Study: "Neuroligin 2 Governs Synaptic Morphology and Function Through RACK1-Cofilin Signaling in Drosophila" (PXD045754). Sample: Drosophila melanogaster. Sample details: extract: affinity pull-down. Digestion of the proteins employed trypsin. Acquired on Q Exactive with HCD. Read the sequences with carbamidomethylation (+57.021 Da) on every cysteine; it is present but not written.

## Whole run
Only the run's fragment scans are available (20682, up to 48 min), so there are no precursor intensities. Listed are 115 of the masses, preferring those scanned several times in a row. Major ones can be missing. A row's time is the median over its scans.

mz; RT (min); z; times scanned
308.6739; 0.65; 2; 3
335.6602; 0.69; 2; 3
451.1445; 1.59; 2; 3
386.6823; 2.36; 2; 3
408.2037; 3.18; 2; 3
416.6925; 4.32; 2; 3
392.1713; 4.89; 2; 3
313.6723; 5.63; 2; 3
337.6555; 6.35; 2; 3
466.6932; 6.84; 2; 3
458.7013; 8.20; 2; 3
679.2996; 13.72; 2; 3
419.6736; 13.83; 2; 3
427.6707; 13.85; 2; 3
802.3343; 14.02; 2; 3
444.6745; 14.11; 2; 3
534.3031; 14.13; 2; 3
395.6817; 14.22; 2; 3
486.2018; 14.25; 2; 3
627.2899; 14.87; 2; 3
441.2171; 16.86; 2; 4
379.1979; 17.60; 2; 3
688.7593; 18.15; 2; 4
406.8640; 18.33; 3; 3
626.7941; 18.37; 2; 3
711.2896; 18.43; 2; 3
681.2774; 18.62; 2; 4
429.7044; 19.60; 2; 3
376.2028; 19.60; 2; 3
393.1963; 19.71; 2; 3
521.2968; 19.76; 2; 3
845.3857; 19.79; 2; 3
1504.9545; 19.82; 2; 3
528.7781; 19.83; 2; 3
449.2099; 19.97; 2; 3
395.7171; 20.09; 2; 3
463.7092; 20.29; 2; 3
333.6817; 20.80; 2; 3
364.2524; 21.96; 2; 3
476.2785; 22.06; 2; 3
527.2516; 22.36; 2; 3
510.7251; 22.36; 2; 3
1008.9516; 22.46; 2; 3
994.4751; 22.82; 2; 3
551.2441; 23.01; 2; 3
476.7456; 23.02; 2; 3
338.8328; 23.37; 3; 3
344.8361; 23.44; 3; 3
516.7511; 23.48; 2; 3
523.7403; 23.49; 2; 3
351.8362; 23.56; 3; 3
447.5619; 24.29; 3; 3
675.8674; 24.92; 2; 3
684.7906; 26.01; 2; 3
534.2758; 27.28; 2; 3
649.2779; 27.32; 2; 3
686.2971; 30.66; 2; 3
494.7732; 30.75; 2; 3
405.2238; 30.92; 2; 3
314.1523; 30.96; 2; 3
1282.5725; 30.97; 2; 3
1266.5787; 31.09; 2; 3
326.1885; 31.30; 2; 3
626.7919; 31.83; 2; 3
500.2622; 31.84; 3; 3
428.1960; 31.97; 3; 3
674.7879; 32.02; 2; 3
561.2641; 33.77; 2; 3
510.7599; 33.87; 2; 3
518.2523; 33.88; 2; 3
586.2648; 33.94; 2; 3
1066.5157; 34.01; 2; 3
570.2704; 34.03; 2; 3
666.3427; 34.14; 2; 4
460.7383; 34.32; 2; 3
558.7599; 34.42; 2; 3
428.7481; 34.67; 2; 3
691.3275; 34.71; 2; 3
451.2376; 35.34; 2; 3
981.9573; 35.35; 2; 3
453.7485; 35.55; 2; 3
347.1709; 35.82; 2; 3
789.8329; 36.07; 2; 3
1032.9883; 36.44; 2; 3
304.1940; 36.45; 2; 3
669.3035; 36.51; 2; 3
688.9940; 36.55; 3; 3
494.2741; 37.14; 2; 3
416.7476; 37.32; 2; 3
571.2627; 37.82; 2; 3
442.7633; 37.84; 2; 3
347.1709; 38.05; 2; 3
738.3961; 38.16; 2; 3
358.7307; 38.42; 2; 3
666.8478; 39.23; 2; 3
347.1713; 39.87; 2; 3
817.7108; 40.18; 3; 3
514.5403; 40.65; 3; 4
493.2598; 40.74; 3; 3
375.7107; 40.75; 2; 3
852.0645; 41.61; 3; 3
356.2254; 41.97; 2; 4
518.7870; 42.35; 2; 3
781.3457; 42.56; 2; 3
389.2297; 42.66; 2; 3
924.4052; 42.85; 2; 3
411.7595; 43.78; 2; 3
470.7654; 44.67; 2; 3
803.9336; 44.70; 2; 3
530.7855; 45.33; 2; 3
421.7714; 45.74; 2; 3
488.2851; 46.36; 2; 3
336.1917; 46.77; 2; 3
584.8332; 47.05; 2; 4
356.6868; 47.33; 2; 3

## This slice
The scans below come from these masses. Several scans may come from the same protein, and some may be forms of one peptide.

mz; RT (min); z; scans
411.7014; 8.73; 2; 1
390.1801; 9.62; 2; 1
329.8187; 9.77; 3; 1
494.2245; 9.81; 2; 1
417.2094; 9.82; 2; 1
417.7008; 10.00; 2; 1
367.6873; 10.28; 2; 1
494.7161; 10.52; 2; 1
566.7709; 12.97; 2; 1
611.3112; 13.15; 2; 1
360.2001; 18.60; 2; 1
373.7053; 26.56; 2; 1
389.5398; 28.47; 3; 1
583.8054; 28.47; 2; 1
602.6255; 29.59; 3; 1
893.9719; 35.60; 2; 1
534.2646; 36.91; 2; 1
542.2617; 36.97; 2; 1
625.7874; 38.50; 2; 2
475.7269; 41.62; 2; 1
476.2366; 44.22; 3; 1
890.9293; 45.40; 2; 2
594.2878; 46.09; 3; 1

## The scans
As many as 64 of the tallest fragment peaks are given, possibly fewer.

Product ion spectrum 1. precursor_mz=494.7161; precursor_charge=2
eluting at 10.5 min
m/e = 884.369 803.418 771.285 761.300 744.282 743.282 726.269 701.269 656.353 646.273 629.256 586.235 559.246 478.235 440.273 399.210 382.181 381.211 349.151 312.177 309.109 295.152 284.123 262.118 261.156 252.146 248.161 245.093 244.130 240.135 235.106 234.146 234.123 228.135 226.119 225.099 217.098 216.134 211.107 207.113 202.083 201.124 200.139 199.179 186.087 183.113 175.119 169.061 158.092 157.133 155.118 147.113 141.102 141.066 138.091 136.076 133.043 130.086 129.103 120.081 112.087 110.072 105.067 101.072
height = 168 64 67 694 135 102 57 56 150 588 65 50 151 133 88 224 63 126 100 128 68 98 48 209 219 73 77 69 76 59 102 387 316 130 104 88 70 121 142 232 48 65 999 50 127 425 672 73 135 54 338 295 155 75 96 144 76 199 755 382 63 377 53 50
Suggested sequence: NLN(+0.98)SCSHR
Match confidence: 99%
Annotated peaks:
- 175.12: y1
- 312.18: y2
- 399.21: y3
- 559.25: y4
- 646.27: y5
- 761.30: y6
- 228.14: b2
- 158.09: y1-NH3
- 295.15: y2-NH3
- 382.18: y3-NH3
- 211.11: b2-NH3
- 200.14: a2
- 225.10: int SH
- 110.07: H immonium
- 112.09: R-NH3 immonium
- 133.04: C(cam) immonium

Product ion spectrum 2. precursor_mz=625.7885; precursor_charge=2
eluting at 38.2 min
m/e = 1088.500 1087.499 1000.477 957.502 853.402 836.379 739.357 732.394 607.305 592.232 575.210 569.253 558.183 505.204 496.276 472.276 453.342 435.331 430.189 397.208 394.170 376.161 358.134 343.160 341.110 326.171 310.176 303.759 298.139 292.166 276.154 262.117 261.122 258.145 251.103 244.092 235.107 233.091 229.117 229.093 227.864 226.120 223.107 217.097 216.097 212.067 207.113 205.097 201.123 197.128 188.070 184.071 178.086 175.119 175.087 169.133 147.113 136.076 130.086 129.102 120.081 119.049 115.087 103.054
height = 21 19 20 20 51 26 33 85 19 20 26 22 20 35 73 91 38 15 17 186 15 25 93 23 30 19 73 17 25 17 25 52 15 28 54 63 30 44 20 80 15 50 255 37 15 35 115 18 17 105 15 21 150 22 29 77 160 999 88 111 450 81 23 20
Suggested sequence: YSFNNEVSYK
Match confidence: 99%
Annotated peaks:
- 147.11: y1
- 310.18: y2
- 397.21: y3
- 496.28: y4
- 739.36: y6
- 853.40: y7
- 1000.48: y8
- 1087.50: y9
- 251.10: b2
- 129.10: y1-H2O
- 130.09: y1-NH3
- 292.17: y2-H2O
- 607.31: y5-H2O
- 836.38: y7-NH3
- 233.09: b2-H2O
- 223.11: a2
- 201.12: int EV-CO
- 207.11: int SF-CO
- 216.10: int NE-CO
- 217.10: int SF-H2O
- 229.09: int NN
- 229.12: int EV
- 235.11: int SF
- 244.09: int NE
- 262.12: int FN
- 343.16: int NEV
- 358.13: int NNE
- 376.16: int FNN
- 430.19: int NEVS
- 505.20: int FNNE
- 120.08: F immonium
- 136.08: Y immonium
- 1088.50: y9 M+1

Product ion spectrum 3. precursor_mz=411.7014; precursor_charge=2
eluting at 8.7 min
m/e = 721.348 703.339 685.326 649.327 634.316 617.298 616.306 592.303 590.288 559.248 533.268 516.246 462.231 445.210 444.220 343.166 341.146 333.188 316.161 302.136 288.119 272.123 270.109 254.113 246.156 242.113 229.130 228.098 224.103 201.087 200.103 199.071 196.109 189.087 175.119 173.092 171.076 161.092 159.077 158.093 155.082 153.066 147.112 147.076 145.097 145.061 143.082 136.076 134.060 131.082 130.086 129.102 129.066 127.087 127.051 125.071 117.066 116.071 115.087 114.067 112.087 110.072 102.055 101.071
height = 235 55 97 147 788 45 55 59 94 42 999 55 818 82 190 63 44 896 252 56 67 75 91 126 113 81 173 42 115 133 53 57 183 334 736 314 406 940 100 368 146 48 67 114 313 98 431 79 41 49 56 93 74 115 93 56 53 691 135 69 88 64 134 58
Suggested sequence: TSTAESAR
Match confidence: 99%
Annotated peaks:
- 175.12: y1
- 246.16: y2
- 333.19: y3
- 462.23: y4
- 533.27: y5
- 634.32: y6
- 721.35: y7
- 189.09: b2
- 158.09: y1-NH3
- 229.13: y2-NH3
- 316.16: y3-NH3
- 444.22: y4-H2O
- 516.25: y5-NH3
- 616.31: y6-H2O
- 703.34: y7-H2O
- 171.08: b2-H2O
- 272.12: b3-H2O
- 343.17: b4-H2O
- 161.09: a2
- 131.08: int SA-CO
- 145.10: int TA-CO
- 155.08: int TA-H2O
- 159.08: int SA
- 173.09: int TA
- 201.09: int AE
- 270.11: int AES-H2O
- 288.12: int AES
- 302.14: int TAE
- 102.06: E immonium
- 112.09: R-NH3 immonium

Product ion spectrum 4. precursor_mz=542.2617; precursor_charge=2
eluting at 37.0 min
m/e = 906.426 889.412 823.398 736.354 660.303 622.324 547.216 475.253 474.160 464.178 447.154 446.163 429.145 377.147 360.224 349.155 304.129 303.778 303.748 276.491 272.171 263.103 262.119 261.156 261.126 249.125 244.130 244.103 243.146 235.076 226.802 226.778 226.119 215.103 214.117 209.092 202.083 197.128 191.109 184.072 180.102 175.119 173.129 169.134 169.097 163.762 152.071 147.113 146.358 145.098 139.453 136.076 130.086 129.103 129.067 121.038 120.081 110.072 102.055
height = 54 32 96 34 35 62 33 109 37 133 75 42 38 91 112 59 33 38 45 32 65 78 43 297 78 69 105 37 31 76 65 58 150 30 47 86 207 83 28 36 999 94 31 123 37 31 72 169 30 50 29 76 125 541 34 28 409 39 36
Suggested sequence: IM(+15.99)SNFDVNK
Match confidence: 99%
Annotated peaks:
- 147.11: y1
- 261.16: y2
- 360.22: y3
- 475.25: y4
- 622.32: y5
- 736.35: y6
- 823.40: y7
- 261.13: b2
- 129.10: y1-H2O
- 130.09: y1-NH3
- 243.15: y2-H2O
- 244.13: y2-NH3
- 197.13: b2-CH4SO
- 660.30: b6-CH4SO
- 377.15: int NFD
- 464.18: int SNFD
- 120.08: F immonium

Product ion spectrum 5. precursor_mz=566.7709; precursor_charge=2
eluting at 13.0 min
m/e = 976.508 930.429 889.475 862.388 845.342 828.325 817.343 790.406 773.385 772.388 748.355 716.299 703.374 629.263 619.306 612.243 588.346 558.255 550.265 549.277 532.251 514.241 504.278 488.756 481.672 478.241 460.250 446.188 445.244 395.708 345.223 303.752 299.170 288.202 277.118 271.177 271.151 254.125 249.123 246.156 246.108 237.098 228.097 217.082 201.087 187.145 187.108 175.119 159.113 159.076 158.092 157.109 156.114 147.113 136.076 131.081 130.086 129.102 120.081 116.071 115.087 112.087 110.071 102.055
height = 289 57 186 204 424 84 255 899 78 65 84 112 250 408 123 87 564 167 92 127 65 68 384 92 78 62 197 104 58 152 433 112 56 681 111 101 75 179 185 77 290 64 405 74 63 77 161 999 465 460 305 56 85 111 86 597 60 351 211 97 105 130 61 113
Suggested sequence: NRNEDSELR
Match confidence: 99%
Annotated peaks:
- 175.12: y1
- 288.20: y2
- 504.28: y4
- 619.31: y5
- 748.36: y6
- 862.39: y7
- 271.15: b2
- 514.24: b4
- 629.26: b5
- 716.30: b6
- 845.34: b7
- 157.11: y1-H2O
- 158.09: y1-NH3
- 271.18: y2-NH3
- 254.13: b2-NH3
- 612.24: b5-NH3
- 828.33: b7-NH3
- 817.34: a7
- 558.26: prec-NH3(2+)
- 102.06: E immonium
- 112.09: R-NH3 immonium

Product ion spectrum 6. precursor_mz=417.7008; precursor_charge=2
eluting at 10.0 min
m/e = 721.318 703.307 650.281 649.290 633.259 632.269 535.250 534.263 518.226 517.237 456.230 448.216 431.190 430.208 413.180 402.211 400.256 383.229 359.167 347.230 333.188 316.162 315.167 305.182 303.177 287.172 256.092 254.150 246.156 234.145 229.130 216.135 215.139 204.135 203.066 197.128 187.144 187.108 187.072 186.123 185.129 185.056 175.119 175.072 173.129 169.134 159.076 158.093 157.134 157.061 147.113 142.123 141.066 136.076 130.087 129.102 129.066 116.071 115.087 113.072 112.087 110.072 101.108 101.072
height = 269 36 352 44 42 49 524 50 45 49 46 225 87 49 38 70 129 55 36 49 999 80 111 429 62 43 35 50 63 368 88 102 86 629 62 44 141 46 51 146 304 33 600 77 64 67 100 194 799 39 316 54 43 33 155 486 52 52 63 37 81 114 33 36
Suggested sequence: LADSN(+0.98)SAR
Match confidence: 99%
Annotated peaks:
- 175.12: y1
- 246.16: y2
- 333.19: y3
- 448.22: y4
- 535.25: y5
- 650.28: y6
- 721.32: y7
- 185.13: b2
- 158.09: y1-NH3
- 229.13: y2-NH3
- 316.16: y3-NH3
- 430.21: y4-H2O
- 431.19: y4-NH3
- 517.24: y5-H2O
- 518.23: y5-NH3
- 632.27: y6-H2O
- 703.31: y7-H2O
- 157.13: a2
- 141.07: int SA-H2O
- 159.08: int SA
- 175.07: int DS-CO
- 185.06: int DS-H2O
- 187.07: int AD
- 203.07: int DS
- 112.09: R-NH3 immonium

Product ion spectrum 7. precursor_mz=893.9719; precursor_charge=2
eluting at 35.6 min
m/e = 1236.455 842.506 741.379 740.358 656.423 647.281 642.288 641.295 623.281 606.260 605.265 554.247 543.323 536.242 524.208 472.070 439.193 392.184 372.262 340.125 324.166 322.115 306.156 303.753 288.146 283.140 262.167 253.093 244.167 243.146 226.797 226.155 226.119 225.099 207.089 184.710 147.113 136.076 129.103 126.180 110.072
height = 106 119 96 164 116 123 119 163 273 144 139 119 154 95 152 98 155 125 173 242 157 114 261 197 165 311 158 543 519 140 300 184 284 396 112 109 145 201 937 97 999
Suggested sequence: VSHDTTVVYELGNKPK
Match confidence: 99%
Annotated peaks:
- 147.11: y1
- 244.17: y2
- 372.26: y3
- 543.32: y5
- 324.17: b3
- 439.19: b4
- 641.30: b6
- 740.36: b7
- 129.10: y1-H2O
- 226.16: y2-H2O
- 306.16: b3-H2O
- 623.28: b6-H2O
- 322.12: int SHD-H2O
- 340.13: int SHD
- 392.18: int VYE
- 110.07: H immonium
- 136.08: Y immonium

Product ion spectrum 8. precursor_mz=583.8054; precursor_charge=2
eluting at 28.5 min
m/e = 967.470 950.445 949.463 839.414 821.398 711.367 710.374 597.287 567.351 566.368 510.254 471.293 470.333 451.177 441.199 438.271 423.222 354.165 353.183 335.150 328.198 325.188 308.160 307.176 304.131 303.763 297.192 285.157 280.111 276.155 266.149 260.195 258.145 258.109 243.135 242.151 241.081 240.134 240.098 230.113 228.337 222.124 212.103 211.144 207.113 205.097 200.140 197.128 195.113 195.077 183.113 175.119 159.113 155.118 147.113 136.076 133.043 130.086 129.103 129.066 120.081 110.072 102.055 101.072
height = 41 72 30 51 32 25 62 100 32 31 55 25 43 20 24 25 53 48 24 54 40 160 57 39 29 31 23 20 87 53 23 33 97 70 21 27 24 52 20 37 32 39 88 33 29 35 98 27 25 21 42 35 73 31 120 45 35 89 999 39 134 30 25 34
Suggested sequence: AKQELSSFEK
Match confidence: 99%
Annotated peaks:
- 147.11: y1
- 276.16: y2
- 423.22: y3
- 510.25: y4
- 597.29: y5
- 710.37: y6
- 839.41: y7
- 967.47: y8
- 200.14: b2
- 328.20: b3
- 129.10: y1-H2O
- 130.09: y1-NH3
- 258.15: y2-H2O
- 821.40: y7-H2O
- 949.46: y8-H2O
- 950.45: y8-NH3
- 183.11: b2-NH3
- 101.07: Q immonium
- 102.06: E immonium
- 120.08: F immonium

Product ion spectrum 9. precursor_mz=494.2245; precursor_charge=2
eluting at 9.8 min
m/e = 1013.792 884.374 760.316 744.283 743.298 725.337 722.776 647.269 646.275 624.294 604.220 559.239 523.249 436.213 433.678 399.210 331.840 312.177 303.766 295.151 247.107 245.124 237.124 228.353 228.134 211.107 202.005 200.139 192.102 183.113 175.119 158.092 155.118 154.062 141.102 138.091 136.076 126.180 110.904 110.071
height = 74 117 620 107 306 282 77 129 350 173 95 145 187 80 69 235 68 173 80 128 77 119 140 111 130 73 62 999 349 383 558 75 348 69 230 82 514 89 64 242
Relative to scan 1, this peptide measures about 0.98 Da lighter. The peaks in common include scan 1's b2, y1, y2, y3, y4 and y5. Moved by the same mass: scan 1's y6 to 760.32.
Suggested sequence: NLNSCSHR
Match confidence: 99%
Annotated peaks:
- 175.12: y1
- 312.18: y2
- 399.21: y3
- 559.24: y4
- 646.28: y5
- 760.32: y6
- 228.13: b2
- 158.09: y1-NH3
- 295.15: y2-NH3
- 211.11: b2-NH3
- 200.14: a2
- 110.07: H immonium

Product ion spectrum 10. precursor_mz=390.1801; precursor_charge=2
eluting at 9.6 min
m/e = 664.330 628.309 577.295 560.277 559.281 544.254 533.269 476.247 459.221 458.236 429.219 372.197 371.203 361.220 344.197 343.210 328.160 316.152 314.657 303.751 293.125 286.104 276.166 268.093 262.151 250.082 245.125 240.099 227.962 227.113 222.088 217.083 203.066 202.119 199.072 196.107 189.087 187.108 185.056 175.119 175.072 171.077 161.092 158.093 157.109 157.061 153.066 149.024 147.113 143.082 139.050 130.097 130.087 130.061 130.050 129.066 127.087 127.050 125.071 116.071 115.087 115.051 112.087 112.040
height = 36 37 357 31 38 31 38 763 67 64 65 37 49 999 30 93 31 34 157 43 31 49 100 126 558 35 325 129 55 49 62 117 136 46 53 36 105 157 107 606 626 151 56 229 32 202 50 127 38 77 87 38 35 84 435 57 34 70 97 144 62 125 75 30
Suggested sequence: DSTDVSR
Match confidence: 99%
Annotated peaks:
- 175.12: y1
- 262.15: y2
- 361.22: y3
- 476.25: y4
- 577.30: y5
- 664.33: y6
- 203.07: b2
- 157.11: y1-H2O
- 158.09: y1-NH3
- 245.13: y2-NH3
- 343.21: y3-H2O
- 344.20: y3-NH3
- 458.24: y4-H2O
- 459.22: y4-NH3
- 559.28: y5-H2O
- 185.06: b2-H2O
- 286.10: b3-H2O
- 175.07: a2
- 161.09: int ST-CO
- 171.08: int ST-H2O
- 187.11: int VS
- 189.09: int ST
- 199.07: int TD-H2O
- 217.08: int TD
- 316.15: int TDV
- 112.09: R-NH3 immonium

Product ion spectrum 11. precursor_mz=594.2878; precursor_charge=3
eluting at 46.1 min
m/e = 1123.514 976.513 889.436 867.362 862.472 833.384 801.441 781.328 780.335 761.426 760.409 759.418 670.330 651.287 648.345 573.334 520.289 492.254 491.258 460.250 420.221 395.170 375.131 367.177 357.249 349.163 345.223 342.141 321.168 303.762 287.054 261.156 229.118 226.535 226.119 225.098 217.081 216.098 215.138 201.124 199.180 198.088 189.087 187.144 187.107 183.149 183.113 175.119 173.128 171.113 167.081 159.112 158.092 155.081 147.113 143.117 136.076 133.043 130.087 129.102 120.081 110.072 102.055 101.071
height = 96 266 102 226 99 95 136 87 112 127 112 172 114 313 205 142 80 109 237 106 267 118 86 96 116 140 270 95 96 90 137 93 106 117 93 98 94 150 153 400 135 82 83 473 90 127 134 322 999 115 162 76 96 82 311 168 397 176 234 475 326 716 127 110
Suggested sequence: SLSGNTVAALSECASTGR
Match confidence: 90%
Annotated peaks:
- 175.12: y1
- 420.22: y4
- 491.26: y5
- 651.29: y6
- 780.34: y7
- 867.36: y8
- 201.12: b2
- 158.09: y1-NH3
- 183.11: b2-H2O
- 173.13: a2
- 102.06: E immonium
- 133.04: C(cam) immonium

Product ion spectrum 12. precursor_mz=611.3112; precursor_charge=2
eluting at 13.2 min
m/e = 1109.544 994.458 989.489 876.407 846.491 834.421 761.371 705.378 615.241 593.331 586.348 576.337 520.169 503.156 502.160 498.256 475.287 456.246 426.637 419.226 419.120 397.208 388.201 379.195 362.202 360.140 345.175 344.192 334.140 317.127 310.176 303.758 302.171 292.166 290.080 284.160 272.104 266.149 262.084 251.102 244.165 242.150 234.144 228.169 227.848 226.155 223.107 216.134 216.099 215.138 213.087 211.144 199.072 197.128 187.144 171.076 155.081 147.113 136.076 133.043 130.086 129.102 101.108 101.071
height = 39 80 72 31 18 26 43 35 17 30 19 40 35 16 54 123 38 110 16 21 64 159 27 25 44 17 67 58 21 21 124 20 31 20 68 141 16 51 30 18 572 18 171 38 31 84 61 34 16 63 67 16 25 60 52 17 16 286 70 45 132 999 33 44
Suggested sequence: VKCEETLQSK
Match confidence: 99%
Annotated peaks:
- 147.11: y1
- 234.14: y2
- 362.20: y3
- 475.29: y4
- 576.34: y5
- 705.38: y6
- 834.42: y7
- 994.46: y8
- 228.17: b2
- 388.20: b3
- 129.10: y1-H2O
- 130.09: y1-NH3
- 216.13: y2-H2O
- 344.19: y3-H2O
- 345.18: y3-NH3
- 211.14: b2-NH3
- 360.14: int EET
- 419.12: int CEE
- 520.17: int CEET
- 101.07: Q immonium
- 101.11: K immonium
- 133.04: C(cam) immonium

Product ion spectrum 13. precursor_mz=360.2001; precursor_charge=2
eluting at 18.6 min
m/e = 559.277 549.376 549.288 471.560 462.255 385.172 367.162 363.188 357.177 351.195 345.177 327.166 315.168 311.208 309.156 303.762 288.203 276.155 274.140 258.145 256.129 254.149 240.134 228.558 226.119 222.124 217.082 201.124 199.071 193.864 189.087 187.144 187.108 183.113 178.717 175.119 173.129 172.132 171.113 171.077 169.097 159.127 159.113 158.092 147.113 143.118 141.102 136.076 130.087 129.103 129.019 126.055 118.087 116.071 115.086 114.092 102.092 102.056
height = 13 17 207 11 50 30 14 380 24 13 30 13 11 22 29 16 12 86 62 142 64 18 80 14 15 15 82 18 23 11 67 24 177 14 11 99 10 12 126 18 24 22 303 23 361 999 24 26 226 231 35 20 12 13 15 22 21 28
Suggested sequence: GLSVSEK
Match confidence: 95%
Annotated peaks:
- 147.11: y1
- 276.16: y2
- 363.19: y3
- 462.26: y4
- 549.29: y5
- 171.11: b2
- 258.15: b3
- 129.10: y1-H2O
- 130.09: y1-NH3
- 345.18: y3-H2O
- 240.13: b3-H2O
- 143.12: a2
- 351.20: prec-H2O(2+)
- 159.11: int SV-CO
- 169.10: int SV-H2O
- 173.13: int LS-CO
- 183.11: int LS-H2O
- 187.11: int SV
- 189.09: int SE-CO
- 199.07: int SE-H2O
- 201.12: int LS
- 217.08: int SE
- 256.13: int SVS-H2O
- 274.14: int SVS
- 102.06: E immonium

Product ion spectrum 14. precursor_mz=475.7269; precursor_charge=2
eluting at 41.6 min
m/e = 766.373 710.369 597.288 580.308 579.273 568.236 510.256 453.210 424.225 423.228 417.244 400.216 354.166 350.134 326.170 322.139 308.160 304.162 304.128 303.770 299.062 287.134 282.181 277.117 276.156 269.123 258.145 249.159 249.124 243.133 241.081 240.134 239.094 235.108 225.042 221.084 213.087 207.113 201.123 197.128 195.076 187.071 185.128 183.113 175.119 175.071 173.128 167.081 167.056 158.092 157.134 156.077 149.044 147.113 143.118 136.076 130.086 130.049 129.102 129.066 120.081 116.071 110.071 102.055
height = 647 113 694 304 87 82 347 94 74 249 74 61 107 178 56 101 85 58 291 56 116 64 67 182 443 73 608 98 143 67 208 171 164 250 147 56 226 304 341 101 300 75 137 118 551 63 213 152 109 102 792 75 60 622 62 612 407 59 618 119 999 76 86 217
Against scan 8, the neutral mass is about 216.16 Da lighter. The peaks in common include that scan's y1, y2, y3, y4, y5 and y6.
Suggested sequence: (-17.03)-QELSSFEK
Match confidence: 99%
Annotated peaks:
- 147.11: y1
- 276.16: y2
- 423.23: y3
- 510.26: y4
- 597.29: y5
- 710.37: y6
- 241.08: b2
- 354.17: b3
- 129.10: y1-H2O
- 130.09: y1-NH3
- 258.15: y2-H2O
- 579.27: y5-H2O
- 213.09: a2
- 326.17: a3
- 304.13: int SSF-H2O
- 322.14: int SSF
- 102.06: E immonium
- 120.08: F immonium

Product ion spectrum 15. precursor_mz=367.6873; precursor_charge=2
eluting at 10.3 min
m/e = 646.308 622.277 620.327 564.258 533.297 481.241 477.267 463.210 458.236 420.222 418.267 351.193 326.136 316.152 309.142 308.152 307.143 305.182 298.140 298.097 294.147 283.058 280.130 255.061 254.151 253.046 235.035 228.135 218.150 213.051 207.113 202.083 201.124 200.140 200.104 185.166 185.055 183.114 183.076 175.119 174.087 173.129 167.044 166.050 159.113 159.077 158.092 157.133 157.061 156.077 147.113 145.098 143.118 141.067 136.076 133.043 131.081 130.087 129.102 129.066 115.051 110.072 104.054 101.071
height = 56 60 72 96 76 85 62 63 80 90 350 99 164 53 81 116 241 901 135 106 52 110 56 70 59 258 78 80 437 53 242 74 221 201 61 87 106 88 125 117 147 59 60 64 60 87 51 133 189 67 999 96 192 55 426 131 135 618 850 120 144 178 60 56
Suggested sequence: NSDISAK
Match confidence: 99%
Annotated peaks:
- 147.11: y1
- 218.15: y2
- 305.18: y3
- 418.27: y4
- 533.30: y5
- 620.33: y6
- 202.08: b2
- 129.10: y1-H2O
- 130.09: y1-NH3
- 200.14: y2-H2O
- 201.12: y2-NH3
- 185.06: b2-NH3
- 174.09: a2
- 298.14: int SDI-H2O
- 316.15: int SDI

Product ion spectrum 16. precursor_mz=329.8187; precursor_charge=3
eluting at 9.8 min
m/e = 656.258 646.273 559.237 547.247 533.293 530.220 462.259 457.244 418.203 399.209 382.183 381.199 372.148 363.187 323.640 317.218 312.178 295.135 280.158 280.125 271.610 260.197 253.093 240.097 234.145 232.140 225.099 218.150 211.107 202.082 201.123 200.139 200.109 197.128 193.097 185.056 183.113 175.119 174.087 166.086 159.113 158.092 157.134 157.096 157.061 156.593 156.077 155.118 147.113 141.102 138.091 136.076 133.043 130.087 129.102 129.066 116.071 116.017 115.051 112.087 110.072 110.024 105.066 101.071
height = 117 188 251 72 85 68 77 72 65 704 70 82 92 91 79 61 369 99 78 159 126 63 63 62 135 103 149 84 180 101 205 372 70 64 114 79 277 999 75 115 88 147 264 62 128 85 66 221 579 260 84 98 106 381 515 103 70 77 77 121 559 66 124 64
Same neutral mass as scan 9, in a different charge state and at about the same time. The peaks in common include that scan's y1, y2, y3, y4 and y5.
Suggested sequence: NLNSCSHR
Match confidence: 99%
Annotated peaks:
- 175.12: y1
- 312.18: y2
- 156.59: y2(2+)
- 399.21: y3
- 200.11: y3(2+)
- 559.24: y4
- 280.13: y4(2+)
- 646.27: y5
- 323.64: y5(2+)
- 158.09: y1-NH3
- 381.20: y3-H2O
- 382.18: y3-NH3
- 271.61: y4-NH3(2+)
- 372.15: y6-NH3(2+)
- 211.11: b2-NH3
- 200.14: a2
- 174.09: int NS-CO
- 202.08: int NS
- 225.10: int SH
- 110.07: H immonium
- 112.09: R-NH3 immonium
- 133.04: C(cam) immonium

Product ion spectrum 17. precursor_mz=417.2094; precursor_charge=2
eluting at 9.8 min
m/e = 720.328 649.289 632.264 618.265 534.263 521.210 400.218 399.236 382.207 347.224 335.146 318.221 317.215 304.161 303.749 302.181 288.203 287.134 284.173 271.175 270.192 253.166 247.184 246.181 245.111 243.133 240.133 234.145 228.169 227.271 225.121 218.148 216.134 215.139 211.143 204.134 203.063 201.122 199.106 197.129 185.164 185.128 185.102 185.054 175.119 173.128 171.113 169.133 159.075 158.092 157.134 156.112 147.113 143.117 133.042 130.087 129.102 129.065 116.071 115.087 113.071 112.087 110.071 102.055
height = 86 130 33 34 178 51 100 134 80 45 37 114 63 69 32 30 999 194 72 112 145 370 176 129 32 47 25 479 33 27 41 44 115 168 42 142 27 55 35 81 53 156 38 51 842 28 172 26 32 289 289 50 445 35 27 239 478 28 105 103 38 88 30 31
Relative to scan 6, the neutral mass is about 0.98 Da lighter. The peaks in common include scan 6's b2 and y1. Moved by the same mass: that scan's y5 to 534.26, y6 to 649.29, y7 to 720.33.
Suggested sequence: LADSNSAR
Match confidence: 95%
Annotated peaks:
- 175.12: y1
- 534.26: y5
- 649.29: y6
- 720.33: y7
- 185.13: b2
- 158.09: y1-NH3
- 632.26: y6-NH3
- 157.13: a2
- 112.09: R-NH3 immonium

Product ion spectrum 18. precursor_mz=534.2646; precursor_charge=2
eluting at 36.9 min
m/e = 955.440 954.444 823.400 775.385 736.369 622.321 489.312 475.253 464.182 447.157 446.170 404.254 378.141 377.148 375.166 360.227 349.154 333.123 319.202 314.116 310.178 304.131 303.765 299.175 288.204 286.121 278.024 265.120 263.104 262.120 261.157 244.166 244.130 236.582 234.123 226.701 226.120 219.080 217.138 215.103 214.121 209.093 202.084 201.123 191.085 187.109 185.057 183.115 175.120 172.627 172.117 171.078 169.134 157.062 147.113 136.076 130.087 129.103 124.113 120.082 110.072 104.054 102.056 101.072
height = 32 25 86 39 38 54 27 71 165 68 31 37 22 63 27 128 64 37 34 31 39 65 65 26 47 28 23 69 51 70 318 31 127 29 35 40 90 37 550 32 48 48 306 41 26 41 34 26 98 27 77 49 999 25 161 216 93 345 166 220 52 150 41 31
Against scan 4, this peptide measures about 15.99 Da lighter. Shared peaks include that scan's y1, y2, y3, y4, y5, y6 and y7.
Suggested sequence: IMSNFDVNK
Match confidence: 99%
Annotated peaks:
- 147.11: y1
- 261.16: y2
- 360.23: y3
- 475.25: y4
- 622.32: y5
- 736.37: y6
- 823.40: y7
- 954.44: y8
- 129.10: y1-H2O
- 130.09: y1-NH3
- 244.13: y2-NH3
- 217.14: a2
- 333.12: int MSN
- 349.15: int SNF
- 377.15: int NFD
- 464.18: int SNFD
- 104.05: M immonium
- 120.08: F immonium

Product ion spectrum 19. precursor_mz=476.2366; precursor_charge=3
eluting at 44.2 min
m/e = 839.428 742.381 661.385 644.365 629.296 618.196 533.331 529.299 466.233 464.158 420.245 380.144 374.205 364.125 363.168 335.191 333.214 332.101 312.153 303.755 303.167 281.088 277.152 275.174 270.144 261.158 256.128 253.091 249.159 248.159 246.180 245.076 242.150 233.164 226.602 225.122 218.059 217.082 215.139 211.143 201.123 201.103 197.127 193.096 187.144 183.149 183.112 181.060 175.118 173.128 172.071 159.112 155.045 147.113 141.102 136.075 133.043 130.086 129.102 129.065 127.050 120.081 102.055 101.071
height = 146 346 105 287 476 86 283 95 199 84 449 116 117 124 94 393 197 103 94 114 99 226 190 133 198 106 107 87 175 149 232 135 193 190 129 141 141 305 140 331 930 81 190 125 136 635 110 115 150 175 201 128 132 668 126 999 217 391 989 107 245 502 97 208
Suggested sequence: GNCGYTLQLSSVK
Match confidence: 99%
Annotated peaks:
- 147.11: y1
- 246.18: y2
- 333.21: y3
- 420.25: y4
- 533.33: y5
- 661.39: y6
- 172.07: b2
- 332.10: b3
- 129.10: y1-H2O
- 130.09: y1-NH3
- 644.37: y6-NH3
- 155.05: b2-NH3
- 101.07: Q immonium
- 133.04: C(cam) immonium
- 136.08: Y immonium

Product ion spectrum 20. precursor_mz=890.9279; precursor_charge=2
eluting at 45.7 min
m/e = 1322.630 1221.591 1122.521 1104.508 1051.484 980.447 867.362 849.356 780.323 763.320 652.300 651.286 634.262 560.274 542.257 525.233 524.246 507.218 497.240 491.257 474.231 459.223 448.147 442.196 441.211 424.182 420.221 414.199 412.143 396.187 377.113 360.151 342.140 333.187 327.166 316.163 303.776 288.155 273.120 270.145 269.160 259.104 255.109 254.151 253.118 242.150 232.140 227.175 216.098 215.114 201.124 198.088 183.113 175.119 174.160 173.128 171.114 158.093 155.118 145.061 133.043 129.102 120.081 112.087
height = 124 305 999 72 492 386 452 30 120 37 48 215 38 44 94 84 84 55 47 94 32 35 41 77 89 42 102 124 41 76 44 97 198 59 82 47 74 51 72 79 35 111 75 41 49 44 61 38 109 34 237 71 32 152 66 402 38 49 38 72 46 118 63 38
Same neutral mass as scan 11, in a different charge state and at about the same time. Shared peaks include that scan's b2, y1, y4, y5, y6, y7 and y8.
Suggested sequence: SLSGNTVAALSECASTGR
Match confidence: 99%
Annotated peaks:
- 175.12: y1
- 232.14: y2
- 333.19: y3
- 420.22: y4
- 491.26: y5
- 651.29: y6
- 780.32: y7
- 867.36: y8
- 980.45: y9
- 1051.48: y10
- 1122.52: y11
- 1221.59: y12
- 1322.63: y13
- 201.12: b2
- 288.16: b3
- 459.22: b5
- 560.27: b6
- 158.09: y1-NH3
- 215.11: y2-NH3
- 316.16: y3-NH3
- 474.23: y5-NH3
- 634.26: y6-NH3
- 849.36: y8-H2O
- 1104.51: y11-H2O
- 183.11: b2-H2O
- 270.15: b3-H2O
- 327.17: b4-H2O
- 441.21: b5-H2O
- 442.20: b5-NH3
- 542.26: b6-H2O
- 173.13: a2
- 145.06: int SG
- 171.11: int VA
- 198.09: int NT-H2O
- 216.10: int NT
- 242.15: int VAA
- 255.11: int GNT-H2O
- 259.10: int SGN
- 273.12: int GNT
- 360.15: int SGNT
- 377.11: int SEC
- 448.15: int SECA
- 112.09: R-NH3 immonium
- 133.04: C(cam) immonium

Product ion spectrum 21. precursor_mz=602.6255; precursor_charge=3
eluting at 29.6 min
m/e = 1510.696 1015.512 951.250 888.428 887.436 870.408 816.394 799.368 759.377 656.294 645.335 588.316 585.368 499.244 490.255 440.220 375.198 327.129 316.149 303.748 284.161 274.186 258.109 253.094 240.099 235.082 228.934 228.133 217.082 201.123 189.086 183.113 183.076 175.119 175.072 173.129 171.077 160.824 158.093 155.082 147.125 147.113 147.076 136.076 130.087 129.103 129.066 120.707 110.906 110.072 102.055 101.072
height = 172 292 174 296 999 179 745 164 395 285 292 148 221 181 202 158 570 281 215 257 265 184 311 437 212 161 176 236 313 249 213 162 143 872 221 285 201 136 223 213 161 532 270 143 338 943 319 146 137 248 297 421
Suggested sequence: SSTSLSEVQAGNGNVAER
Match confidence: 90%
Annotated peaks:
- 175.12: y1
- 375.20: y3
- 588.32: y5
- 645.34: y6
- 759.38: y7
- 816.39: y8
- 887.44: y9
- 175.07: b2
- 158.09: y1-NH3
- 799.37: y8-NH3
- 870.41: y9-NH3
- 499.24: y10-H2O(2+)
- 258.11: b3-H2O
- 147.08: a2
- 316.15: int SEV
- 101.07: Q immonium
- 102.06: E immonium

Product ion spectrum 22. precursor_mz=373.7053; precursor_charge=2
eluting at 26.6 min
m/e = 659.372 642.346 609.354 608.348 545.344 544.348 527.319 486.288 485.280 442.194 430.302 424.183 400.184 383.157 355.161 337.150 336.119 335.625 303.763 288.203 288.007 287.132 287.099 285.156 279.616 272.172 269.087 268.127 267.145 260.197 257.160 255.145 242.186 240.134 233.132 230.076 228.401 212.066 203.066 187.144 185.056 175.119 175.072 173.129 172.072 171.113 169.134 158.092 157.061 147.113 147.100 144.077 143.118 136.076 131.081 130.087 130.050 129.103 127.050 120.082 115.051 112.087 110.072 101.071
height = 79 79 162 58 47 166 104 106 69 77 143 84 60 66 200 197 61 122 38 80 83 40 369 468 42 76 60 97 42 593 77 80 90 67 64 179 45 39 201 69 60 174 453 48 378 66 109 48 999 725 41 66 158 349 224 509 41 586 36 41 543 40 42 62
Suggested sequence: SDNGLLK
Match confidence: 98%
Annotated peaks:
- 147.11: y1
- 260.20: y2
- 430.30: y4
- 544.35: y5
- 659.37: y6
- 203.07: b2
- 129.10: y1-H2O
- 130.09: y1-NH3
- 242.19: y2-H2O
- 527.32: y5-NH3
- 642.35: y6-NH3
- 185.06: b2-H2O
- 175.07: a2
- 285.16: int NGL
- 287.10: int DNG
- 400.18: int DNGL

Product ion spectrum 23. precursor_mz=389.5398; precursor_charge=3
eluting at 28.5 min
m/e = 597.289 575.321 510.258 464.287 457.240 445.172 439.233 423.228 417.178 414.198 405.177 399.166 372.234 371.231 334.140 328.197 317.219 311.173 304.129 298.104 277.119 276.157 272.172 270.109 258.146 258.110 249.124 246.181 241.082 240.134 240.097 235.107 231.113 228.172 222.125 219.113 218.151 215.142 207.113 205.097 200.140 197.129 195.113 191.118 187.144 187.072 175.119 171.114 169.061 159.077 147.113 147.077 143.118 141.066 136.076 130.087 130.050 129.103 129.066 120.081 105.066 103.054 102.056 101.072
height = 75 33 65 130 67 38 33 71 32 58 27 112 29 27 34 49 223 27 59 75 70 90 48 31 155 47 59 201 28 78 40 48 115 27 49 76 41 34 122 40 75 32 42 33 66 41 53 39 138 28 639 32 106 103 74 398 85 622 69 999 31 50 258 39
Same neutral mass as scan 8, at another charge and at about the same time. Recurring here: scan 8's b2, b3, y1, y2, y3, y4 and y5.
Suggested sequence: AKQELSSFEK
Match confidence: 99%
Annotated peaks:
- 147.11: y1
- 276.16: y2
- 423.23: y3
- 510.26: y4
- 597.29: y5
- 200.14: b2
- 328.20: b3
- 457.24: b4
- 129.10: y1-H2O
- 130.09: y1-NH3
- 258.15: y2-H2O
- 311.17: b3-NH3
- 439.23: b4-H2O
- 207.11: int SF-CO
- 235.11: int SF
- 240.10: int QE-H2O
- 249.12: int FE-CO
- 258.11: int QE
- 277.12: int FE
- 101.07: Q immonium
- 102.06: E immonium
- 120.08: F immonium

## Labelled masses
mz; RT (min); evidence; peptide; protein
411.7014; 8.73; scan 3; TSTAESAR; apolpp
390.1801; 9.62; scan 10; DSTDVSR; apolpp
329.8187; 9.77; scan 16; NLNSCSHR; apolpp
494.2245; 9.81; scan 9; NLNSCSHR; apolpp
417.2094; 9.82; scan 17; LADSNSAR; apolpp
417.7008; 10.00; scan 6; LADSN(+0.98)SAR; apolpp
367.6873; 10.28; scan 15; NSDISAK; apolpp
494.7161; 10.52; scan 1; NLN(+0.98)SCSHR; apolpp
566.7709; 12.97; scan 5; NRNEDSELR; apolpp
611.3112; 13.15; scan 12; VKCEETLQSK; apolpp
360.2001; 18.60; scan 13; GLSVSEK; apolpp
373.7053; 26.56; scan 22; SDNGLLK; apolpp
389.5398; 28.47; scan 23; AKQELSSFEK; apolpp
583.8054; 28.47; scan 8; AKQELSSFEK; apolpp
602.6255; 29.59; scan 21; SSTSLSEVQAGNGNVAER; apolpp
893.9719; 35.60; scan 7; VSHDTTVVYELGNKPK; apolpp
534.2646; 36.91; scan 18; IMSNFDVNK; apolpp
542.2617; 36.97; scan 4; IM(+15.99)SNFDVNK; apolpp
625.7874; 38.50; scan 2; YSFNNEVSYK; apolpp
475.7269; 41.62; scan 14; (-17.03)-QELSSFEK; apolpp
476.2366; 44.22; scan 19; GNCGYTLQLSSVK; apolpp
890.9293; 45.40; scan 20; SLSGNTVAALSECASTGR; apolpp
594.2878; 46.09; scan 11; SLSGNTVAALSECASTGR; apolpp

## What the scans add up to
- Scans 1, 2, 3, 4, 5, 6, 7, 8, 9, 10, 11, 12, 13, 14, 15, 16, 17, 18, 19, 20, 21, 22 and 23: 17 peptides of Apolipophorins (apolpp, Q9V496). These scans cover residues 36-42, 86-98, 188-195, 252-258, 364-371, 477-494, 509-518, 525-533, 577-583, 606-615, 770-779, 952-976, 1021-1036, 1233-1240 and 1262-1270 of its 3351 residues.